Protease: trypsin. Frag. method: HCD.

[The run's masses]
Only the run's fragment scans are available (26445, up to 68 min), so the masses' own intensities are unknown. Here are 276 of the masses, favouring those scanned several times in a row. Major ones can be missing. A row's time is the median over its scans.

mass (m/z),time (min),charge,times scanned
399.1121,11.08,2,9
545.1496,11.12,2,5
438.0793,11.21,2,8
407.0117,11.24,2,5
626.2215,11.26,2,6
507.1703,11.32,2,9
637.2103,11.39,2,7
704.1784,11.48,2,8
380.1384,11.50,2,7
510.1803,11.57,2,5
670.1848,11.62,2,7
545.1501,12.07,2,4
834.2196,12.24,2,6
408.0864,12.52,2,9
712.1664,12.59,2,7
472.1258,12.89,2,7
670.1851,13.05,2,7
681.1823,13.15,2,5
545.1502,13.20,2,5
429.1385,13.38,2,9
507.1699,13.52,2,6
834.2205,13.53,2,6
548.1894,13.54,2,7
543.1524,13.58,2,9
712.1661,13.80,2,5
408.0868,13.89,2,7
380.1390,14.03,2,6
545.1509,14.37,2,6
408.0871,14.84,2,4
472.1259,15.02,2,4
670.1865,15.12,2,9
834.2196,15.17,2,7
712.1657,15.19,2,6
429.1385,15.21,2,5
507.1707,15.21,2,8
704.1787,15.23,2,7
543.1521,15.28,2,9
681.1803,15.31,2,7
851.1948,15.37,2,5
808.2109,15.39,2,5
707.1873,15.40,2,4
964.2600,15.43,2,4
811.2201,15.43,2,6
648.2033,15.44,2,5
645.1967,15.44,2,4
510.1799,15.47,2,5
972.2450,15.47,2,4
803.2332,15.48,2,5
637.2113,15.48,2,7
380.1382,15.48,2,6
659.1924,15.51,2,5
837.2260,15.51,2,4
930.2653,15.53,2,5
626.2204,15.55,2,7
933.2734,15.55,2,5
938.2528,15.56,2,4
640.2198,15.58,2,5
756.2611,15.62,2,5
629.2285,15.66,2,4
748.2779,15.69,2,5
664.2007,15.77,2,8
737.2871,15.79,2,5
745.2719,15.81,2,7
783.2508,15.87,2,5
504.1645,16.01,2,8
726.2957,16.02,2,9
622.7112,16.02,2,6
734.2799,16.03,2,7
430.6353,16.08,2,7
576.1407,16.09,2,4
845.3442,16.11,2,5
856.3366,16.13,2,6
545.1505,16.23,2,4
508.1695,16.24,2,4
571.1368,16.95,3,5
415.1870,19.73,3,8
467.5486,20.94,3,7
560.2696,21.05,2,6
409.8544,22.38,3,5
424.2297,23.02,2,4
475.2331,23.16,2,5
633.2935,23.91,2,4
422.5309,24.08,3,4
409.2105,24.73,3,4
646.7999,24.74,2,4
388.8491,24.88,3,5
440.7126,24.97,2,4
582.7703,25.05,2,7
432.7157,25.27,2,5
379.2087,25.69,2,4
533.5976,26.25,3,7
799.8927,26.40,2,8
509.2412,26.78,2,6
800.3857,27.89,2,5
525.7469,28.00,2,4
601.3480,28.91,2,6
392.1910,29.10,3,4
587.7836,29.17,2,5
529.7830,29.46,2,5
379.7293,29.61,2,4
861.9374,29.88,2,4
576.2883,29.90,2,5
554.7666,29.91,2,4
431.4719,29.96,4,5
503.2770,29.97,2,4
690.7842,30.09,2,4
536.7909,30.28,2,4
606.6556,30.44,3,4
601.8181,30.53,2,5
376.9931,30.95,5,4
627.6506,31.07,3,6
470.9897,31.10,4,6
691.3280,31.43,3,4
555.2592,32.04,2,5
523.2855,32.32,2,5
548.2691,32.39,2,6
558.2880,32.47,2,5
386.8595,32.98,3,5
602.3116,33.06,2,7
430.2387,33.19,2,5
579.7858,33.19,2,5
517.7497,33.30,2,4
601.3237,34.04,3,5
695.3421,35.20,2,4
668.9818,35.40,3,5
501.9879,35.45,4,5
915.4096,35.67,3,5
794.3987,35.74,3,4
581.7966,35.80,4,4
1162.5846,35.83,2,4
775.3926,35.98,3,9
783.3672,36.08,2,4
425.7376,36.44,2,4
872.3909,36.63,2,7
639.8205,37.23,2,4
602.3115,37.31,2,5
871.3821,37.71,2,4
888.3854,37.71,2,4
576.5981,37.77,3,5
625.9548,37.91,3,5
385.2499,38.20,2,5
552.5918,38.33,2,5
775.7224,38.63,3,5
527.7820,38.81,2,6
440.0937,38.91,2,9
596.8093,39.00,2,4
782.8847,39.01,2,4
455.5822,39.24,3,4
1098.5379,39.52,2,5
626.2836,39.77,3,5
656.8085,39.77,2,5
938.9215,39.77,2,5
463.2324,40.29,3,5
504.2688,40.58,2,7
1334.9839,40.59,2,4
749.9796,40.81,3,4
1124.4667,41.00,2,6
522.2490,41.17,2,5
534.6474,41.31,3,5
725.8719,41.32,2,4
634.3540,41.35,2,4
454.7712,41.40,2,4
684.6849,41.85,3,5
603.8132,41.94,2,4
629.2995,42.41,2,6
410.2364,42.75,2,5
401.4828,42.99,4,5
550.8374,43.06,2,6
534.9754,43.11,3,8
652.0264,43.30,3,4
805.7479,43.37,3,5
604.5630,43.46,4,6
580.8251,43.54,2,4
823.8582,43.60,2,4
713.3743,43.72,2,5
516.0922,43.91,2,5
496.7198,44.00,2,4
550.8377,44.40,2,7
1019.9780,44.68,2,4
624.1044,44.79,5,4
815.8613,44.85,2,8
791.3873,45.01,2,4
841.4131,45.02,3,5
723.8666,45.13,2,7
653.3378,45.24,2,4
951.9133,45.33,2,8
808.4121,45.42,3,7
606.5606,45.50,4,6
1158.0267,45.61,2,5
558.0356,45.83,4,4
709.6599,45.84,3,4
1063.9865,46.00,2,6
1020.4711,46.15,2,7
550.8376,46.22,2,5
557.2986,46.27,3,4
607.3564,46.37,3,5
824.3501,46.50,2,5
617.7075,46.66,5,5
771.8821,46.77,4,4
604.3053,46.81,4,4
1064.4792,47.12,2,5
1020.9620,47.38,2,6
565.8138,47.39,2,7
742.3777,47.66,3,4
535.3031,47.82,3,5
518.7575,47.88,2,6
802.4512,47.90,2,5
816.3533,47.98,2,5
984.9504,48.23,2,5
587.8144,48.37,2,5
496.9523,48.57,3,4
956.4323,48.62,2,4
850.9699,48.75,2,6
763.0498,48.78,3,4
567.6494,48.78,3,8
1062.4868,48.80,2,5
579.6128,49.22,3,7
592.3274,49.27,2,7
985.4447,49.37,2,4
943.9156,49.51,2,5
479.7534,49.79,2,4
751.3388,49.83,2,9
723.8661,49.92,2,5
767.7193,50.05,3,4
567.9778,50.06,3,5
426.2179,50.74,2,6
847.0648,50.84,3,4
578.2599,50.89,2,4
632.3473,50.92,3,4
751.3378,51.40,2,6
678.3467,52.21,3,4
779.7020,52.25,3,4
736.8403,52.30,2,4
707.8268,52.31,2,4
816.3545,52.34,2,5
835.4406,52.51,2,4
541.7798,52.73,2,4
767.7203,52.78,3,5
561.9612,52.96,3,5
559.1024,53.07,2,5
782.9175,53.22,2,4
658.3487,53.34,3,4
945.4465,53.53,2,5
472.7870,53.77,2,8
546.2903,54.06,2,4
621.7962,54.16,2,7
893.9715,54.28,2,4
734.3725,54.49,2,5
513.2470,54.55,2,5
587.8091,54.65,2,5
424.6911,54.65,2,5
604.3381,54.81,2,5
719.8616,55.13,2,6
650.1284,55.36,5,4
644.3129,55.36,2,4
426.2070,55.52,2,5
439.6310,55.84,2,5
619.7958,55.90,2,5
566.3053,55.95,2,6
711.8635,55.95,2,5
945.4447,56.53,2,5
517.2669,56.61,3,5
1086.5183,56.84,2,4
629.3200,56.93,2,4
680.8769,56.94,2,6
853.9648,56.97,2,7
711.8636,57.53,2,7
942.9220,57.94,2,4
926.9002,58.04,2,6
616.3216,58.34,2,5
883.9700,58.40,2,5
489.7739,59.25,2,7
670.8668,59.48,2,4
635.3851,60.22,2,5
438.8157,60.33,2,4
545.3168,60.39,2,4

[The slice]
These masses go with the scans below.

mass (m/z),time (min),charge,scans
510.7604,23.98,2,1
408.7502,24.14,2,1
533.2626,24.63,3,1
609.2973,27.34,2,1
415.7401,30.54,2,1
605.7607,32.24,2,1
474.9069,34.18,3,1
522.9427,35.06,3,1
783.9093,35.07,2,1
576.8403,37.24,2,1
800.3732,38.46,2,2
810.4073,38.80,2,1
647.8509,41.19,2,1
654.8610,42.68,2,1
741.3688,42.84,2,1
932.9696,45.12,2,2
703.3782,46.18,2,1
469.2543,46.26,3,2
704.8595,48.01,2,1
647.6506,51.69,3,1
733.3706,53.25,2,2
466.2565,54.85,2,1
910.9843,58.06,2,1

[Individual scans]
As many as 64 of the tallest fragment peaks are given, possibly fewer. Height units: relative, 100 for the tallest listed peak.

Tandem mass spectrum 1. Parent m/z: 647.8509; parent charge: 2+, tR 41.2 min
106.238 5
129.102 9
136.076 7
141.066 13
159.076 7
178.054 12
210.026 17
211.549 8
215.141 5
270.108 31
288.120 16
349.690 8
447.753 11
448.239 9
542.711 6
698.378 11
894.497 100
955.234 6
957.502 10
Assignment: GTEIPVHILC[Carbamidomethyl]R [near certain]
Identified fragments:
106.238 5 unassigned
129.102 9 unassigned
136.076 7 unassigned
141.066 13 b2-H2O
159.076 7 b2
178.054 12 unassigned
210.026 17 unassigned
211.549 8 unassigned
215.141 5 unassigned
270.108 31 b3-H2O
288.120 16 b3
349.690 8 y5^2+
447.753 11 y7^2+
448.239 9 y3
542.711 6 unassigned
698.378 11 y5
894.497 100 y7
955.234 6 unassigned
957.502 10 unassigned

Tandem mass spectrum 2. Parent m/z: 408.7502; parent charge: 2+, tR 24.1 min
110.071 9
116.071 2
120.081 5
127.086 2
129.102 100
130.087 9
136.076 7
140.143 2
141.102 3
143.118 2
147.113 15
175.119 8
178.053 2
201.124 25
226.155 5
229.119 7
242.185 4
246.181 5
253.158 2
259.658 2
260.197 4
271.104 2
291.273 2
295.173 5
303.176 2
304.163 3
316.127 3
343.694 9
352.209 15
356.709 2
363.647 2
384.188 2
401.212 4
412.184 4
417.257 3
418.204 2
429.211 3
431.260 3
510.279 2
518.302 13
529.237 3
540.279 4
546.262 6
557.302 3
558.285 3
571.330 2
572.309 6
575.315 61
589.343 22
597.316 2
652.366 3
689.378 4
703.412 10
Assignment: LKGSGNLK [very likely]
Identified fragments:
110.071 9 unassigned
116.071 2 unassigned
120.081 5 unassigned
127.086 2 unassigned
129.102 100 y1-H2O
130.087 9 y1-NH3
136.076 7 unassigned
140.143 2 unassigned
141.102 3 unassigned
143.118 2 unassigned
147.113 15 y1
175.119 8 unassigned
178.053 2 unassigned
201.124 25 unassigned
226.155 5 unassigned
229.119 7 unassigned
242.185 4 b2
246.181 5 unassigned
253.158 2 unassigned
259.658 2 unassigned
260.197 4 y2
271.104 2 unassigned
291.273 2 unassigned
295.173 5 unassigned
303.176 2 unassigned
304.163 3 unassigned
316.127 3 internal-GSGN
343.694 9 y7-NH3^2+
352.209 15 y7^2+
356.709 2 unassigned
363.647 2 unassigned
384.188 2 unassigned
401.212 4 unassigned
412.184 4 unassigned
417.257 3 unassigned
418.204 2 unassigned
429.211 3 unassigned
431.260 3 y4
510.279 2 unassigned
518.302 13 y5
529.237 3 unassigned
540.279 4 b6-NH3
546.262 6 unassigned
557.302 3 b6
558.285 3 y6-NH3
571.330 2 unassigned
572.309 6 unassigned
575.315 61 y6
589.343 22 unassigned
597.316 2 unassigned
652.366 3 unassigned
689.378 4 unassigned
703.412 10 y7

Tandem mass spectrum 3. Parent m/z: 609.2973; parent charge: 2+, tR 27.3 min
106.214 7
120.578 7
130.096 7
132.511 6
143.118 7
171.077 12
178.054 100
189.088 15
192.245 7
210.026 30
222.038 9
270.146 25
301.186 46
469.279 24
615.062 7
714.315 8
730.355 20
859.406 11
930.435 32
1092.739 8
Assignment: STVAETC[Carbamidomethyl]PAPGK [near certain]
Identified fragments:
106.214 7 unassigned
120.578 7 unassigned
130.096 7 unassigned
132.511 6 unassigned
143.118 7 unassigned
171.077 12 b2-H2O
178.054 100 unassigned
189.088 15 b2
192.245 7 unassigned
210.026 30 unassigned
222.038 9 unassigned
270.146 25 b3-H2O
301.186 46 y3
469.279 24 y5
615.062 7 unassigned
714.315 8 unassigned
730.355 20 y7
859.406 11 y8
930.435 32 y9
1092.739 8 unassigned

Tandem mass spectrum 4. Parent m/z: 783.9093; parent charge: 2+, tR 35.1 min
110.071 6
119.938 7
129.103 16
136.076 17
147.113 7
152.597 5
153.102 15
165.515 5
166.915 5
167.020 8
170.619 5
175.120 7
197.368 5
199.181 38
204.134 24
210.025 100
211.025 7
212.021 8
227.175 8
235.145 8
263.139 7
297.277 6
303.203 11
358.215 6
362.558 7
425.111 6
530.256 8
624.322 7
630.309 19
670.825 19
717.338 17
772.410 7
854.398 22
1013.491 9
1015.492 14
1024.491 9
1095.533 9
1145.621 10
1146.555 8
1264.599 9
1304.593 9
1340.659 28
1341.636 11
Assignment: LISGTAGLHSPDDVGK [near certain]
Identified fragments:
110.071 6 H immonium
119.938 7 unassigned
129.103 16 y1-H2O
136.076 17 unassigned
147.113 7 y1
152.597 5 unassigned
153.102 15 unassigned
165.515 5 unassigned
166.915 5 unassigned
167.020 8 unassigned
170.619 5 unassigned
175.120 7 unassigned
197.368 5 unassigned
199.181 38 a2
204.134 24 y2
210.025 100 unassigned
211.025 7 unassigned
212.021 8 unassigned
227.175 8 b2
235.145 8 unassigned
263.139 7 unassigned
297.277 6 unassigned
303.203 11 y3
358.215 6 unassigned
362.558 7 unassigned
425.111 6 unassigned
530.256 8 unassigned
624.322 7 unassigned
630.309 19 y6
670.825 19 y14^2+
717.338 17 y7
772.410 7 unassigned
854.398 22 y8
1013.491 9 unassigned
1015.492 14 unassigned
1024.491 9 y10
1095.533 9 y11
1145.621 10 unassigned
1146.555 8 unassigned
1264.599 9 b13
1304.593 9 unassigned
1340.659 28 y14
1341.636 11 unassigned

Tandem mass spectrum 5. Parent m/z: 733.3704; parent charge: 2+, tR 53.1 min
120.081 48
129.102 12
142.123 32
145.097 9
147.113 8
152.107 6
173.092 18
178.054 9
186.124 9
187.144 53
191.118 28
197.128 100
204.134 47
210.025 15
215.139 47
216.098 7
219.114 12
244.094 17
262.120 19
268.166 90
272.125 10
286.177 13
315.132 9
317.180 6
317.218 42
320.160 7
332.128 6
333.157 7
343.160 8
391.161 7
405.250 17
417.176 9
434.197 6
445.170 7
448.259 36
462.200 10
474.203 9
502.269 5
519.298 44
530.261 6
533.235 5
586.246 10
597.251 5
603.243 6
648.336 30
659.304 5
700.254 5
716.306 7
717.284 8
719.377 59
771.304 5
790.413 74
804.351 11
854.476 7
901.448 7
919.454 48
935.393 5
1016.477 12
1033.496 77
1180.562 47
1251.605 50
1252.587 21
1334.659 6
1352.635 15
Assignment: ITAFNEAAEAMLGK [near certain]
Identified fragments:
120.081 48 F immonium
129.102 12 y1-H2O
142.123 32 unassigned
145.097 9 internal-TA-CO
147.113 8 y1
152.107 6 unassigned
173.092 18 internal-TA
178.054 9 unassigned
186.124 9 y2-H2O
187.144 53 a2
191.118 28 internal-AF-CO
197.128 100 b2-H2O
204.134 47 y2
210.025 15 unassigned
215.139 47 b2
216.098 7 internal-NE-CO
219.114 12 internal-AF
244.094 17 internal-NE
262.120 19 internal-FN
268.166 90 b3-H2O
272.125 10 internal-EAA
286.177 13 b3
315.132 9 internal-NEA
317.180 6 unassigned
317.218 42 y3
320.160 7 internal-TAF
332.128 6 internal-EAM
333.157 7 internal-AFN
343.160 8 internal-AAEA
391.161 7 internal-FNE
405.250 17 unassigned
417.176 9 unassigned
434.197 6 unassigned
445.170 7 unassigned
448.259 36 y4
462.200 10 internal-AFNE
474.203 9 unassigned
502.269 5 y5-NH3
519.298 44 y5
530.261 6 b5-NH3
533.235 5 unassigned
586.246 10 unassigned
597.251 5 unassigned
603.243 6 unassigned
648.336 30 y6
659.304 5 b6-NH3
700.254 5 unassigned
716.306 7 unassigned
717.284 8 unassigned
719.377 59 y7
771.304 5 unassigned
790.413 74 y8
804.351 11 unassigned
854.476 7 unassigned
901.448 7 y9-H2O
919.454 48 y9
935.393 5 unassigned
1016.477 12 y10-NH3
1033.496 77 y10
1180.562 47 y11
1251.605 50 y12
1252.587 21 unassigned
1334.659 6 unassigned
1352.635 15 unassigned

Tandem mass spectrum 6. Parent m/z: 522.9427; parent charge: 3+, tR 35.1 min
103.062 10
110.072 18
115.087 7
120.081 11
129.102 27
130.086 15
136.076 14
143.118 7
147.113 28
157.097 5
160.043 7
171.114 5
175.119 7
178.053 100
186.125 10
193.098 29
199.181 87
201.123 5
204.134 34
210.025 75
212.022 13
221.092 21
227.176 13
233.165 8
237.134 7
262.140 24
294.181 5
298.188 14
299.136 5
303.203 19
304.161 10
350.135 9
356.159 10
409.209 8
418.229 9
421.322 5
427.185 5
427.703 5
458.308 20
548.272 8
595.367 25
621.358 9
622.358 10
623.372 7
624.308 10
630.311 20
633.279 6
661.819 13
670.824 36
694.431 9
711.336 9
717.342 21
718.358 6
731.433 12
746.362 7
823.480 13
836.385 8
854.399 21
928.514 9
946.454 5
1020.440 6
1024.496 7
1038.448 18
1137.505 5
Same neutral mass as scan 4, in a different charge state and at about the same time. Shared peaks include that scan's y1, y2, y3, y6, y7, y8, y10 and y14^2+.
Assignment: LISGTAGLHSPDDVGK [near certain]
Identified fragments:
103.062 10 unassigned
110.072 18 H immonium
115.087 7 unassigned
120.081 11 unassigned
129.102 27 y1-H2O
130.086 15 y1-NH3
136.076 14 unassigned
143.118 7 unassigned
147.113 28 y1
157.097 5 unassigned
160.043 7 unassigned
171.114 5 unassigned
175.119 7 unassigned
178.053 100 unassigned
186.125 10 y2-H2O
193.098 29 unassigned
199.181 87 a2
201.123 5 unassigned
204.134 34 y2
210.025 75 unassigned
212.022 13 unassigned
221.092 21 unassigned
227.176 13 b2
233.165 8 unassigned
237.134 7 unassigned
262.140 24 unassigned
294.181 5 unassigned
298.188 14 unassigned
299.136 5 unassigned
303.203 19 y3
304.161 10 unassigned
350.135 9 unassigned
356.159 10 unassigned
409.209 8 unassigned
418.229 9 y4
421.322 5 unassigned
427.185 5 internal-PDDV
427.703 5 y8^2+
458.308 20 unassigned
548.272 8 y11^2+
595.367 25 unassigned
621.358 9 unassigned
622.358 10 unassigned
623.372 7 unassigned
624.308 10 unassigned
630.311 20 y6
633.279 6 unassigned
661.819 13 y14-H2O^2+
670.824 36 y14^2+
694.431 9 unassigned
711.336 9 unassigned
717.342 21 y7
718.358 6 y15-H2O^2+
731.433 12 unassigned
746.362 7 unassigned
823.480 13 unassigned
836.385 8 y8-H2O
854.399 21 y8
928.514 9 unassigned
946.454 5 unassigned
1020.440 6 unassigned
1024.496 7 y10
1038.448 18 unassigned
1137.505 5 unassigned

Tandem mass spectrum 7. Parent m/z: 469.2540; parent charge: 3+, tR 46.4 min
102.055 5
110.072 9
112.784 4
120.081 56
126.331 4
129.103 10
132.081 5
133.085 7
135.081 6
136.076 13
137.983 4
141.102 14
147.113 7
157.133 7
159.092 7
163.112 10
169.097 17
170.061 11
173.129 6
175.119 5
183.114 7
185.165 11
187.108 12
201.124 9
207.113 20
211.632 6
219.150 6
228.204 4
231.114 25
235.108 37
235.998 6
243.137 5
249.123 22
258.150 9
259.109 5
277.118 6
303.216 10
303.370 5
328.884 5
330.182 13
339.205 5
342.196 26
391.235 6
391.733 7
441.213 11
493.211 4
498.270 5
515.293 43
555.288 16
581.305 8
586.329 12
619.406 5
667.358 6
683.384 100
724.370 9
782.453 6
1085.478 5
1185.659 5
Assignment: EFLSFVPAPDRK [near certain]
Identified fragments:
102.055 5 a1
110.072 9 unassigned
112.784 4 unassigned
120.081 56 F immonium
126.331 4 unassigned
129.103 10 y1-H2O
132.081 5 unassigned
133.085 7 unassigned
135.081 6 unassigned
136.076 13 unassigned
137.983 4 unassigned
141.102 14 internal-PA-CO
147.113 7 y1
157.133 7 unassigned
159.092 7 unassigned
163.112 10 unassigned
169.097 17 internal-PA
170.061 11 unassigned
173.129 6 internal-LS-CO
175.119 5 unassigned
183.114 7 internal-LS-H2O
185.165 11 unassigned
187.108 12 unassigned
201.124 9 internal-LS
207.113 20 internal-SF-CO
211.632 6 unassigned
219.150 6 unassigned
228.204 4 unassigned
231.114 25 unassigned
235.108 37 internal-SF
235.998 6 unassigned
243.137 5 unassigned
249.123 22 a2
258.150 9 y4^2+
259.109 5 b2-H2O
277.118 6 b2
303.216 10 y2
303.370 5 unassigned
328.884 5 unassigned
330.182 13 unassigned
339.205 5 unassigned
342.196 26 y6^2+
391.235 6 unassigned
391.733 7 y7^2+
441.213 11 unassigned
493.211 4 unassigned
498.270 5 y4-NH3
515.293 43 y4
555.288 16 unassigned
581.305 8 unassigned
586.329 12 y5
619.406 5 unassigned
667.358 6 unassigned
683.384 100 y6
724.370 9 unassigned
782.453 6 y7
1085.478 5 unassigned
1185.659 5 unassigned

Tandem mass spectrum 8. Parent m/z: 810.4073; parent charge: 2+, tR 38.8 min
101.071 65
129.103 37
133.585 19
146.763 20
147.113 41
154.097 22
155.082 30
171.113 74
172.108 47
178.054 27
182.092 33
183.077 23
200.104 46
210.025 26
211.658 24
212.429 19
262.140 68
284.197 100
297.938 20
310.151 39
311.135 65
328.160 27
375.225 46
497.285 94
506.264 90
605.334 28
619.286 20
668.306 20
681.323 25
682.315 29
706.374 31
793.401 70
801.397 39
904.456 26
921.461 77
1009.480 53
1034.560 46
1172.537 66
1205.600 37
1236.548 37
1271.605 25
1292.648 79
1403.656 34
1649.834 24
Assignment: QAQSGNIQSTVMLDK [near certain]
Identified fragments:
101.071 65 a1
129.103 37 y1-H2O
133.585 19 unassigned
146.763 20 unassigned
147.113 41 y1
154.097 22 unassigned
155.082 30 unassigned
171.113 74 unassigned
172.108 47 a2
178.054 27 unassigned
182.092 33 b2-H2O
183.077 23 b2-NH3
200.104 46 b2
210.025 26 unassigned
211.658 24 unassigned
212.429 19 unassigned
262.140 68 y2
284.197 100 unassigned
297.938 20 unassigned
310.151 39 b3-H2O
311.135 65 b3-NH3
328.160 27 b3
375.225 46 y3
497.285 94 unassigned
506.264 90 y4
605.334 28 y5
619.286 20 unassigned
668.306 20 unassigned
681.323 25 b7-H2O
682.315 29 b7-NH3
706.374 31 y6
793.401 70 y7
801.397 39 parent-H2O^2+
904.456 26 y8-NH3
921.461 77 y8
1009.480 53 unassigned
1034.560 46 y9
1172.537 66 unassigned
1205.600 37 y11
1236.548 37 unassigned
1271.605 25 unassigned
1292.648 79 y12
1403.656 34 y13-NH3
1649.834 24 unassigned

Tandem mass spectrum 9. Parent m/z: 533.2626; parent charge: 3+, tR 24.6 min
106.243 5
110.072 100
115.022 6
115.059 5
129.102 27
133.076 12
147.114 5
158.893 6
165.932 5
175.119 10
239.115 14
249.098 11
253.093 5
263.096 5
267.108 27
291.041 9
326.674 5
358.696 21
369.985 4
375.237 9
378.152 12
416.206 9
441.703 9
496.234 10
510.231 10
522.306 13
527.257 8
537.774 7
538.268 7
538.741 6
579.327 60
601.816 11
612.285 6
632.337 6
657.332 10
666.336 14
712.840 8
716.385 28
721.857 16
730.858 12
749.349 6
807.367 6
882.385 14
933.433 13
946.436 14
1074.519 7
Assignment: HEEKKDDHGFISR [near certain]
Identified fragments:
106.243 5 unassigned
110.072 100 H immonium
115.022 6 unassigned
115.059 5 unassigned
129.102 27 unassigned
133.076 12 unassigned
147.114 5 unassigned
158.893 6 unassigned
165.932 5 unassigned
175.119 10 y1
239.115 14 a2
249.098 11 b2-H2O
253.093 5 internal-DH
263.096 5 unassigned
267.108 27 b2
291.041 9 unassigned
326.674 5 b5^2+
358.696 21 y6^2+
369.985 4 unassigned
375.237 9 y3
378.152 12 unassigned
416.206 9 y7^2+
441.703 9 b7^2+
496.234 10 unassigned
510.231 10 b8^2+
522.306 13 y4
527.257 8 parent-H2O^3+
537.774 7 y9^2+
538.268 7 unassigned
538.741 6 b9^2+
579.327 60 y5
601.816 11 y10^2+
612.285 6 b10^2+
632.337 6 unassigned
657.332 10 y11-H2O^2+
666.336 14 y11^2+
712.840 8 unassigned
716.385 28 y6
721.857 16 y12-H2O^2+
730.858 12 y12^2+
749.349 6 b6-H2O
807.367 6 unassigned
882.385 14 b7
933.433 13 unassigned
946.436 14 y8
1074.519 7 y9

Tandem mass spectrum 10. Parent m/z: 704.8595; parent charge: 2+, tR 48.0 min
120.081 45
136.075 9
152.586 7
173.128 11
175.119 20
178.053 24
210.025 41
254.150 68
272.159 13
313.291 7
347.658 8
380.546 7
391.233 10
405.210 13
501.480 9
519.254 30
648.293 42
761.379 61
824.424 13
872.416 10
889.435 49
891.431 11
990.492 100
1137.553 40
Assignment: ASLFTQLENTER [near certain]
Identified fragments:
120.081 45 F immonium
136.075 9 unassigned
152.586 7 unassigned
173.128 11 unassigned
175.119 20 y1
178.053 24 unassigned
210.025 41 unassigned
254.150 68 b3-H2O
272.159 13 b3
313.291 7 unassigned
347.658 8 unassigned
380.546 7 unassigned
391.233 10 unassigned
405.210 13 y3
501.480 9 unassigned
519.254 30 y4
648.293 42 y5
761.379 61 y6
824.424 13 unassigned
872.416 10 y7-NH3
889.435 49 y7
891.431 11 unassigned
990.492 100 y8
1137.553 40 y9

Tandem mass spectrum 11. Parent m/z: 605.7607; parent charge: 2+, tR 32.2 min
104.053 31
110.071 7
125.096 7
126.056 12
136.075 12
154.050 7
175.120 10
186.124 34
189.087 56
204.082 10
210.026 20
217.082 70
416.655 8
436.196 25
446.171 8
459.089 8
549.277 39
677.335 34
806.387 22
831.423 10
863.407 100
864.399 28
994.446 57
Assignment: SEMGEQLC[Carbamidomethyl]TR [near certain]
Identified fragments:
104.053 31 M immonium
110.071 7 unassigned
125.096 7 unassigned
126.056 12 unassigned
136.075 12 unassigned
154.050 7 unassigned
175.120 10 y1
186.124 34 unassigned
189.087 56 a2
204.082 10 unassigned
210.026 20 unassigned
217.082 70 b2
416.655 8 unassigned
436.196 25 y3
446.171 8 internal-MGEQ
459.089 8 unassigned
549.277 39 y4
677.335 34 y5
806.387 22 y6
831.423 10 unassigned
863.407 100 y7
864.399 28 unassigned
994.446 57 y8

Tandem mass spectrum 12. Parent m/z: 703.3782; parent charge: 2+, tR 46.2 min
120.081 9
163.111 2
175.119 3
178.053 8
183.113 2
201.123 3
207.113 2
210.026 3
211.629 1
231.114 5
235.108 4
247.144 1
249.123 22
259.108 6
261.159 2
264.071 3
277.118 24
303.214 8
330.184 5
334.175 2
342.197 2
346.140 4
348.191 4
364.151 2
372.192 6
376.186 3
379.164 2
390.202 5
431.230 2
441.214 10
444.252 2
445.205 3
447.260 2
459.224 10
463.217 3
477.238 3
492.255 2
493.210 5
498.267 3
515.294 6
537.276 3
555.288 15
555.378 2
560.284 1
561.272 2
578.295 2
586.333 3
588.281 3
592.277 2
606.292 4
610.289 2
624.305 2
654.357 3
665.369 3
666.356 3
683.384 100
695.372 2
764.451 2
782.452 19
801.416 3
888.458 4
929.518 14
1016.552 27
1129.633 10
Same neutral mass as scan 7, in a different charge state and at about the same time. Recurring here: that scan's b2, y2, y4, y5, y6, y6^2+ and y7.
Assignment: EFLSFVPAPDRK [near certain]
Identified fragments:
120.081 9 F immonium
163.111 2 unassigned
175.119 3 unassigned
178.053 8 unassigned
183.113 2 internal-LS-H2O
201.123 3 internal-LS
207.113 2 internal-SF-CO
210.026 3 unassigned
211.629 1 unassigned
231.114 5 unassigned
235.108 4 internal-SF
247.144 1 internal-FV
249.123 22 a2
259.108 6 b2-H2O
261.159 2 internal-FL
264.071 3 unassigned
277.118 24 b2
303.214 8 y2
330.184 5 internal-FLS-H2O
334.175 2 internal-SFV
342.197 2 y6^2+
346.140 4 unassigned
348.191 4 internal-FLS
364.151 2 unassigned
372.192 6 b3-H2O
376.186 3 unassigned
379.164 2 unassigned
390.202 5 b3
431.230 2 internal-SFVP
441.214 10 unassigned
444.252 2 unassigned
445.205 3 unassigned
447.260 2 internal-LSFV
459.224 10 b4-H2O
463.217 3 unassigned
477.238 3 b4
492.255 2 unassigned
493.210 5 unassigned
498.267 3 y4-NH3
515.294 6 y4
537.276 3 internal-PAPDR
555.288 15 unassigned
555.378 2 unassigned
560.284 1 unassigned
561.272 2 unassigned
578.295 2 unassigned
586.333 3 y5
588.281 3 unassigned
592.277 2 unassigned
606.292 4 b5-H2O
610.289 2 unassigned
624.305 2 b5
654.357 3 unassigned
665.369 3 y6-H2O
666.356 3 y6-NH3
683.384 100 y6
695.372 2 unassigned
764.451 2 y7-H2O
782.452 19 y7
801.416 3 unassigned
888.458 4 unassigned
929.518 14 y8
1016.552 27 y9
1129.633 10 y10

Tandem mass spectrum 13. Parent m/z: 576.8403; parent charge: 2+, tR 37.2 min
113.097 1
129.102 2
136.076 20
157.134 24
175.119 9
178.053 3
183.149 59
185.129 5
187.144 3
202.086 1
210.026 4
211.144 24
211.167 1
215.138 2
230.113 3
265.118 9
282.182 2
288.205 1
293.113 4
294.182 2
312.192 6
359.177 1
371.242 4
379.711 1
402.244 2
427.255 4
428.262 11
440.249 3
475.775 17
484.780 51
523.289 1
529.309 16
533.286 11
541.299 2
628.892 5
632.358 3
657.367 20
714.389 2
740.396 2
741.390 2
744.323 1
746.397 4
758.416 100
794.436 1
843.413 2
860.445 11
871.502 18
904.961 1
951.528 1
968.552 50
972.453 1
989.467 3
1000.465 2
Assignment: AIPITQTGPVR [near certain]
Identified fragments:
113.097 1 unassigned
129.102 2 unassigned
136.076 20 unassigned
157.134 24 a2
175.119 9 y1
178.053 3 unassigned
183.149 59 internal-IP-CO
185.129 5 b2
187.144 3 internal-IT-CO
202.086 1 unassigned
210.026 4 unassigned
211.144 24 internal-IP
211.167 1 unassigned
215.138 2 internal-IT
230.113 3 internal-TQ
265.118 9 unassigned
282.182 2 b3
288.205 1 unassigned
293.113 4 unassigned
294.182 2 internal-PIT-H2O
312.192 6 internal-PIT
359.177 1 unassigned
371.242 4 y3
379.711 1 y7^2+
402.244 2 unassigned
427.255 4 unassigned
428.262 11 y4
440.249 3 internal-PITQ
475.775 17 y9-H2O^2+
484.780 51 y9^2+
523.289 1 unassigned
529.309 16 y5
533.286 11 unassigned
541.299 2 internal-PITQT
628.892 5 unassigned
632.358 3 unassigned
657.367 20 y6
714.389 2 unassigned
740.396 2 unassigned
741.390 2 y7-NH3
744.323 1 unassigned
746.397 4 unassigned
758.416 100 y7
794.436 1 unassigned
843.413 2 unassigned
860.445 11 unassigned
871.502 18 y8
904.961 1 unassigned
951.528 1 y9-NH3
968.552 50 y9
972.453 1 unassigned
989.467 3 unassigned
1000.465 2 unassigned

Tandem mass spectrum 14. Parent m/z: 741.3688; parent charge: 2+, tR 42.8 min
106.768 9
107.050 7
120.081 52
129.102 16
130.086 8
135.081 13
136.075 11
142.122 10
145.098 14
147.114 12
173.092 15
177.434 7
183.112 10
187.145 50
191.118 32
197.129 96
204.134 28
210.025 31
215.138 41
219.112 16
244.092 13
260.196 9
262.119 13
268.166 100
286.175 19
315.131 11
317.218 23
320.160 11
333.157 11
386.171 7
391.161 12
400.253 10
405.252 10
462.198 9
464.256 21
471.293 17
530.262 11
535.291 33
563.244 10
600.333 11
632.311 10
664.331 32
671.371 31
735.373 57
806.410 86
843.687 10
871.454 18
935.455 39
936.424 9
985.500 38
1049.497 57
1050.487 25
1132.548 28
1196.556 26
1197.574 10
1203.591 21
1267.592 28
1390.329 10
Relative to scan 5, the neutral mass is about 16.00 Da heavier. The peaks in common include that scan's b2, b3, y1, y2 and y3. Shifted by that mass: scan 5's y4 to 464.256, y5 to 535.291, y6 to 664.331, y7 to 735.373, y8 to 806.410.
Assignment: ITAFNEAAEAM[Oxidation]LGK [near certain]
Identified fragments:
106.768 9 unassigned
107.050 7 unassigned
120.081 52 F immonium
129.102 16 y1-H2O
130.086 8 y1-NH3
135.081 13 unassigned
136.075 11 unassigned
142.122 10 unassigned
145.098 14 internal-TA-CO
147.114 12 y1
173.092 15 internal-TA
177.434 7 unassigned
183.112 10 unassigned
187.145 50 a2
191.118 32 internal-AF-CO
197.129 96 b2-H2O
204.134 28 y2
210.025 31 unassigned
215.138 41 b2
219.112 16 internal-AF
244.092 13 internal-NE
260.196 9 unassigned
262.119 13 internal-FN
268.166 100 b3-H2O
286.175 19 b3
315.131 11 internal-NEA
317.218 23 y3
320.160 11 internal-TAF
333.157 11 internal-AFN
386.171 7 unassigned
391.161 12 internal-FNE
400.253 10 y4-CH4SO
405.252 10 unassigned
462.198 9 internal-AFNE
464.256 21 y4
471.293 17 y5-CH4SO
530.262 11 b5-NH3
535.291 33 y5
563.244 10 unassigned
600.333 11 y6-CH4SO
632.311 10 unassigned
664.331 32 y6
671.371 31 y7-CH4SO
735.373 57 y7
806.410 86 y8
843.687 10 unassigned
871.454 18 y9-CH4SO
935.455 39 y9
936.424 9 unassigned
985.500 38 y10-CH4SO
1049.497 57 y10
1050.487 25 unassigned
1132.548 28 unassigned
1196.556 26 y11
1197.574 10 unassigned
1203.591 21 unassigned
1267.592 28 y12
1390.329 10 unassigned

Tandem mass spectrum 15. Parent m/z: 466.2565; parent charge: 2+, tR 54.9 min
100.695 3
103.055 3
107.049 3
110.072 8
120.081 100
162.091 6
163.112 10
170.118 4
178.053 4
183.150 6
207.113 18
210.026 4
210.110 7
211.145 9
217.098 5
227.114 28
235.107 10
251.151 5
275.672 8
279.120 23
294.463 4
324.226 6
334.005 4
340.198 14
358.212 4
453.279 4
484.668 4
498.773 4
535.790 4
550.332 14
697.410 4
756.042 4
Assignment: FSFPIIHA [near certain]
Identified fragments:
100.695 3 unassigned
103.055 3 unassigned
107.049 3 unassigned
110.072 8 H immonium
120.081 100 F immonium
162.091 6 unassigned
163.112 10 unassigned
170.118 4 unassigned
178.053 4 unassigned
183.150 6 internal-PI-CO
207.113 18 a2
210.026 4 unassigned
210.110 7 unassigned
211.145 9 internal-PI
217.098 5 b2-H2O
227.114 28 y2
235.107 10 b2
251.151 5 internal-IH
275.672 8 y5^2+
279.120 23 unassigned
294.463 4 unassigned
324.226 6 internal-PII
334.005 4 unassigned
340.198 14 y3
358.212 4 internal-FPI
453.279 4 y4
484.668 4 unassigned
498.773 4 unassigned
535.790 4 unassigned
550.332 14 y5
697.410 4 y6
756.042 4 unassigned

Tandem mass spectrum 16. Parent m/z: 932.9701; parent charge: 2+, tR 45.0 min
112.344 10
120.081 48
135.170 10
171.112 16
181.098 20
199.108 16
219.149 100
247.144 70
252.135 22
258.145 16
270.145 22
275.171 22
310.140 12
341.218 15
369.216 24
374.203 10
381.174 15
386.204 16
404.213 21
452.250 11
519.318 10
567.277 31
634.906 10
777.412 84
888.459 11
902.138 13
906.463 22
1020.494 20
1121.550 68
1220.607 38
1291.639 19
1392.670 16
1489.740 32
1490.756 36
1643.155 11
Assignment: FVEPTAVTNEPLYEQK [near certain]
Identified fragments:
112.344 10 unassigned
120.081 48 F immonium
135.170 10 unassigned
171.112 16 internal-AV
181.098 20 internal-PT-H2O
199.108 16 internal-PT
219.149 100 a2
247.144 70 b2
252.135 22 internal-PTA-H2O
258.145 16 y2-NH3
270.145 22 internal-PTA
275.171 22 y2
310.140 12 unassigned
341.218 15 unassigned
369.216 24 internal-PTAV
374.203 10 unassigned
381.174 15 unassigned
386.204 16 y3-H2O
404.213 21 y3
452.250 11 unassigned
519.318 10 unassigned
567.277 31 y4
634.906 10 unassigned
777.412 84 y6
888.459 11 y7-H2O
902.138 13 unassigned
906.463 22 y7
1020.494 20 y8
1121.550 68 y9
1220.607 38 y10
1291.639 19 y11
1392.670 16 unassigned
1489.740 32 y13
1490.756 36 y13 isotope
1643.155 11 unassigned

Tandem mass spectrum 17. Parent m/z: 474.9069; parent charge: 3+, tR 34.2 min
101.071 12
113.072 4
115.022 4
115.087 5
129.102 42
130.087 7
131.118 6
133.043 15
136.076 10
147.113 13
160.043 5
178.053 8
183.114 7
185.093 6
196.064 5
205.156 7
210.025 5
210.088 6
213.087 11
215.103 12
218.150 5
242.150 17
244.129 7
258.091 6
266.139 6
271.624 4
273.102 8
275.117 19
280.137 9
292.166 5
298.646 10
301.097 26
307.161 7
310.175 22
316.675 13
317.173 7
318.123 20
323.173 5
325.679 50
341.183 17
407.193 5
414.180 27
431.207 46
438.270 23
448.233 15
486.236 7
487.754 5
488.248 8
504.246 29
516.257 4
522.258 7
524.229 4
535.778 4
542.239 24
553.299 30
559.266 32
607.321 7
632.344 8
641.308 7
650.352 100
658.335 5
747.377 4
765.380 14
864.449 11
Assignment: C[Carbamidomethyl]R[Deamidated]LQVDPDKYK [very likely]
Identified fragments:
101.071 12 Q immonium
113.072 4 unassigned
115.022 4 unassigned
115.087 5 unassigned
129.102 42 y1-H2O
130.087 7 y1-NH3
131.118 6 unassigned
133.043 15 a1
136.076 10 Y immonium
147.113 13 y1
160.043 5 unassigned
178.053 8 unassigned
183.114 7 unassigned
185.093 6 internal-DP-CO
196.064 5 unassigned
205.156 7 unassigned
210.025 5 unassigned
210.088 6 unassigned
213.087 11 internal-DP
215.103 12 internal-VD
218.150 5 unassigned
242.150 17 internal-LQ
244.129 7 internal-DK
258.091 6 unassigned
266.139 6 unassigned
271.624 4 b4-NH3^2+
273.102 8 unassigned
275.117 19 unassigned
280.137 9 b4^2+
292.166 5 y2-H2O
298.646 10 unassigned
301.097 26 b2-NH3
307.161 7 unassigned
310.175 22 y2
316.675 13 y5-H2O^2+
317.173 7 unassigned
318.123 20 b2
323.173 5 unassigned
325.679 50 y5^2+
341.183 17 internal-PDK
407.193 5 internal-DKY
414.180 27 b3-NH3
431.207 46 b3
438.270 23 y3
448.233 15 unassigned
486.236 7 unassigned
487.754 5 y8-H2O^2+
488.248 8 y8-NH3^2+
504.246 29 internal-PDKY
516.257 4 unassigned
522.258 7 unassigned
524.229 4 unassigned
535.778 4 unassigned
542.239 24 b4-NH3
553.299 30 y4
559.266 32 b4
607.321 7 unassigned
632.344 8 y5-H2O
641.308 7 b5-NH3
650.352 100 y5
658.335 5 b5
747.377 4 unassigned
765.380 14 y6
864.449 11 y7

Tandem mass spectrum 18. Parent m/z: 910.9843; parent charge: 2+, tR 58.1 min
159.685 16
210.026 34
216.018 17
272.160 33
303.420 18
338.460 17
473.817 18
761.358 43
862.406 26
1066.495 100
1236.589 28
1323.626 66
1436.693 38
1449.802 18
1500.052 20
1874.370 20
Assignment: ASIILSGLGFTPEMQTR [very likely]
Identified fragments:
159.685 16 unassigned
210.026 34 unassigned
216.018 17 unassigned
272.160 33 b3
303.420 18 unassigned
338.460 17 unassigned
473.817 18 unassigned
761.358 43 y6
862.406 26 y7
1066.495 100 y9
1236.589 28 y11
1323.626 66 y12
1436.693 38 y13
1449.802 18 unassigned
1500.052 20 unassigned
1874.370 20 unassigned

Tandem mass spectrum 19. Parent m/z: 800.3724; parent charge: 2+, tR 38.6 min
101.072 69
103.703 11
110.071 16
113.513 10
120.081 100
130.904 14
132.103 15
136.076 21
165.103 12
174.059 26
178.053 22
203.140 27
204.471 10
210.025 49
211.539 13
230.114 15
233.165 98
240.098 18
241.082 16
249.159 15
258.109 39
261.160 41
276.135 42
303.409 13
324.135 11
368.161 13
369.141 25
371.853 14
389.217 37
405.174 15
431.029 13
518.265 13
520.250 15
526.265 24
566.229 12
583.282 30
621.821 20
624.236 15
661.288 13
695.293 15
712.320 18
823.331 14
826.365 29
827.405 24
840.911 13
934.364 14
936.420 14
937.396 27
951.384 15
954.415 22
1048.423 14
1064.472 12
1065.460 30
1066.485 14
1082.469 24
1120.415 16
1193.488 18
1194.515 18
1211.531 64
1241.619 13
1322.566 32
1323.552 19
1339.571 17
Assignment: LFQEQQNEGHGEAL [near certain]
Identified fragments:
101.072 69 Q immonium
103.703 11 unassigned
110.071 16 H immonium
113.513 10 unassigned
120.081 100 F immonium
130.904 14 unassigned
132.103 15 y1
136.076 21 unassigned
165.103 12 unassigned
174.059 26 unassigned
178.053 22 unassigned
203.140 27 y2
204.471 10 unassigned
210.025 49 unassigned
211.539 13 unassigned
230.114 15 internal-QE-CO
233.165 98 a2
240.098 18 internal-QE-H2O
241.082 16 unassigned
249.159 15 unassigned
258.109 39 internal-QE
261.160 41 b2
276.135 42 internal-FQ
303.409 13 unassigned
324.135 11 unassigned
368.161 13 unassigned
369.141 25 unassigned
371.853 14 unassigned
389.217 37 b3
405.174 15 y8-NH3^2+
431.029 13 unassigned
518.265 13 b4
520.250 15 unassigned
526.265 24 y5
566.229 12 unassigned
583.282 30 y6
621.821 20 unassigned
624.236 15 unassigned
661.288 13 y12-H2O^2+
695.293 15 unassigned
712.320 18 y7
823.331 14 unassigned
826.365 29 y8
827.405 24 unassigned
840.911 13 unassigned
934.364 14 unassigned
936.420 14 y9-H2O
937.396 27 y9-NH3
951.384 15 unassigned
954.415 22 y9
1048.423 14 unassigned
1064.472 12 y10-H2O
1065.460 30 y10-NH3
1066.485 14 unassigned
1082.469 24 y10
1120.415 16 unassigned
1193.488 18 unassigned
1194.515 18 b10-NH3
1211.531 64 b10
1241.619 13 unassigned
1322.566 32 y12-NH3
1323.552 19 unassigned
1339.571 17 y12

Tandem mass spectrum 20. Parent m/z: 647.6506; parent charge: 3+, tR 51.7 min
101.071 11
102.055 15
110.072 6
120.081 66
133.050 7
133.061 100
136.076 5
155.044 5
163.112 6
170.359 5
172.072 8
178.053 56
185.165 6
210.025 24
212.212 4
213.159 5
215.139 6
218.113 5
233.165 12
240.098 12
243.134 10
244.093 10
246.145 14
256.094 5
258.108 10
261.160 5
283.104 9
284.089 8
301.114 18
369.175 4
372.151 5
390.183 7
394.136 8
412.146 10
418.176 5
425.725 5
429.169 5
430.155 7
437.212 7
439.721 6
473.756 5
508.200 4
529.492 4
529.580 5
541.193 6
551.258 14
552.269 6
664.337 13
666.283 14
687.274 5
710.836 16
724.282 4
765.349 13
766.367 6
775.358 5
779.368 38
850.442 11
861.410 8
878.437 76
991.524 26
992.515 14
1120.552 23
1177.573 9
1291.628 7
Assignment: not identified

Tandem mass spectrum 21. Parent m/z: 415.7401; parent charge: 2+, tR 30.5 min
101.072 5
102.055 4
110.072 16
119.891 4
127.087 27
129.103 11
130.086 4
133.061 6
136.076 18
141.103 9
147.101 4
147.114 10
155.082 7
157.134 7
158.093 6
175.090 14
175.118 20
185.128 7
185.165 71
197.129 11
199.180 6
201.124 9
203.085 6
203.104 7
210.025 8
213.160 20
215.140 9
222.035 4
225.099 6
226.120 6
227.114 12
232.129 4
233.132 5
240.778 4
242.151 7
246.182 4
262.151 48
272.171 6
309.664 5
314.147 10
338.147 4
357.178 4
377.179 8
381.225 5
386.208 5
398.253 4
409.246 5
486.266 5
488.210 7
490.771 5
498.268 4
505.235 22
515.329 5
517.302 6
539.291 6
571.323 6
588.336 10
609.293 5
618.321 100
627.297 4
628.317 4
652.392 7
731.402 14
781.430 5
Assignment: VILQDSR [near certain]
Identified fragments:
101.072 5 Q immonium
102.055 4 unassigned
110.072 16 unassigned
119.891 4 unassigned
127.087 27 unassigned
129.103 11 unassigned
130.086 4 unassigned
133.061 6 unassigned
136.076 18 unassigned
141.103 9 unassigned
147.101 4 unassigned
147.114 10 unassigned
155.082 7 unassigned
157.134 7 unassigned
158.093 6 y1-NH3
175.090 14 unassigned
175.118 20 y1
185.128 7 unassigned
185.165 71 a2
197.129 11 unassigned
199.180 6 unassigned
201.124 9 unassigned
203.085 6 unassigned
203.104 7 unassigned
210.025 8 unassigned
213.160 20 b2
215.140 9 unassigned
222.035 4 unassigned
225.099 6 unassigned
226.120 6 unassigned
227.114 12 unassigned
232.129 4 unassigned
233.132 5 unassigned
240.778 4 unassigned
242.151 7 internal-LQ
246.182 4 unassigned
262.151 48 y2
272.171 6 unassigned
309.664 5 y5^2+
314.147 10 unassigned
338.147 4 unassigned
357.178 4 internal-LQD
377.179 8 y3
381.225 5 unassigned
386.208 5 unassigned
398.253 4 unassigned
409.246 5 unassigned
486.266 5 unassigned
488.210 7 y4-NH3
490.771 5 unassigned
498.268 4 unassigned
505.235 22 y4
515.329 5 unassigned
517.302 6 unassigned
539.291 6 unassigned
571.323 6 unassigned
588.336 10 unassigned
609.293 5 unassigned
618.321 100 y5
627.297 4 unassigned
628.317 4 unassigned
652.392 7 unassigned
731.402 14 y6
781.430 5 unassigned

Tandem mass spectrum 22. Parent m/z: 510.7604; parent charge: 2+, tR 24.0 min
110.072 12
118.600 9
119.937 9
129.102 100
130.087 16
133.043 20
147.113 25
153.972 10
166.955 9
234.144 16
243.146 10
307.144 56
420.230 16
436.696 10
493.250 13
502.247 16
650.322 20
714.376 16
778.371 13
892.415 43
Assignment: KNQTEIC[Carbamidomethyl]K [near certain]
Identified fragments:
110.072 12 unassigned
118.600 9 unassigned
119.937 9 unassigned
129.102 100 y1-H2O
130.087 16 y1-NH3
133.043 20 C(cam) immonium
147.113 25 y1
153.972 10 unassigned
166.955 9 unassigned
234.144 16 unassigned
243.146 10 b2
307.144 56 y2
420.230 16 y3
436.696 10 unassigned
493.250 13 unassigned
502.247 16 parent-NH3^2+
650.322 20 y5
714.376 16 b6
778.371 13 y6
892.415 43 y7

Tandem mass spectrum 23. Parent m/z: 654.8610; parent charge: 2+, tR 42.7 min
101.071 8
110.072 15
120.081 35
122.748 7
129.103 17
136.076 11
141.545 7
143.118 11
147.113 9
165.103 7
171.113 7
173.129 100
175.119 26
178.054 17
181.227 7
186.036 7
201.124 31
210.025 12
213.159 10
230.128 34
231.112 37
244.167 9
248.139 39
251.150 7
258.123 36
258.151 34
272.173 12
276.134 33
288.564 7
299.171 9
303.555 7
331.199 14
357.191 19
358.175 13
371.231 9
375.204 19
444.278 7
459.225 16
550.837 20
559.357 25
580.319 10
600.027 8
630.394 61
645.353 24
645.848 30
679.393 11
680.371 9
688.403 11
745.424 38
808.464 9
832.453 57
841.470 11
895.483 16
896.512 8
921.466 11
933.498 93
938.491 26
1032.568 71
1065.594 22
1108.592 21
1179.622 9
Assignment: SIGLSYSR[Deamidated]ISPK [likely]
Identified fragments:
101.071 8 unassigned
110.072 15 unassigned
120.081 35 unassigned
122.748 7 unassigned
129.103 17 y1-H2O
136.076 11 Y immonium
141.545 7 unassigned
143.118 11 unassigned
147.113 9 y1
165.103 7 unassigned
171.113 7 unassigned
173.129 100 a2
175.119 26 unassigned
178.054 17 unassigned
181.227 7 unassigned
186.036 7 unassigned
201.124 31 b2
210.025 12 unassigned
213.159 10 unassigned
230.128 34 unassigned
231.112 37 unassigned
244.167 9 y2
248.139 39 unassigned
251.150 7 unassigned
258.123 36 unassigned
258.151 34 unassigned
272.173 12 unassigned
276.134 33 unassigned
288.564 7 unassigned
299.171 9 unassigned
303.555 7 unassigned
331.199 14 y3
357.191 19 unassigned
358.175 13 unassigned
371.231 9 b4
375.204 19 unassigned
444.278 7 y4
459.225 16 unassigned
550.837 20 unassigned
559.357 25 unassigned
580.319 10 unassigned
600.027 8 unassigned
630.394 61 unassigned
645.353 24 unassigned
645.848 30 unassigned
679.393 11 unassigned
680.371 9 unassigned
688.403 11 y6
745.424 38 unassigned
808.464 9 unassigned
832.453 57 unassigned
841.470 11 unassigned
895.483 16 unassigned
896.512 8 unassigned
921.466 11 y8-NH3
933.498 93 unassigned
938.491 26 y8
1032.568 71 unassigned
1065.594 22 unassigned
1108.592 21 y10
1179.622 9 unassigned

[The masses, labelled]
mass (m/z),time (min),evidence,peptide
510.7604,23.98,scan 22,KNQTEIC[Carbamidomethyl]K
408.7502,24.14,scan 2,LKGSGNLK
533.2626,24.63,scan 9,HEEKKDDHGFISR
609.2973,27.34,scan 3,STVAETC[Carbamidomethyl]PAPGK
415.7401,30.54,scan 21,VILQDSR
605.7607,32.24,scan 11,SEMGEQLC[Carbamidomethyl]TR
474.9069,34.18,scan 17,C[Carbamidomethyl]R[Deamidated]LQVDPDKYK
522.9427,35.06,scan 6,LISGTAGLHSPDDVGK
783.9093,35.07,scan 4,LISGTAGLHSPDDVGK
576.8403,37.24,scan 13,AIPITQTGPVR
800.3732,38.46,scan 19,LFQEQQNEGHGEAL
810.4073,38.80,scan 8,QAQSGNIQSTVMLDK
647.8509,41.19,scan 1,GTEIPVHILC[Carbamidomethyl]R
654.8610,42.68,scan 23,SIGLSYSR[Deamidated]ISPK (uncertain)
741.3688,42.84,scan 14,ITAFNEAAEAM[Oxidation]LGK
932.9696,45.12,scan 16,FVEPTAVTNEPLYEQK
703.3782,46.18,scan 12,EFLSFVPAPDRK
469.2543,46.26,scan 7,EFLSFVPAPDRK
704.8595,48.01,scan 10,ASLFTQLENTER
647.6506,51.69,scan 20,not assigned
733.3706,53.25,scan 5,ITAFNEAAEAMLGK
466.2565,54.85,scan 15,FSFPIIHA
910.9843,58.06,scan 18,ASIILSGLGFTPEMQTR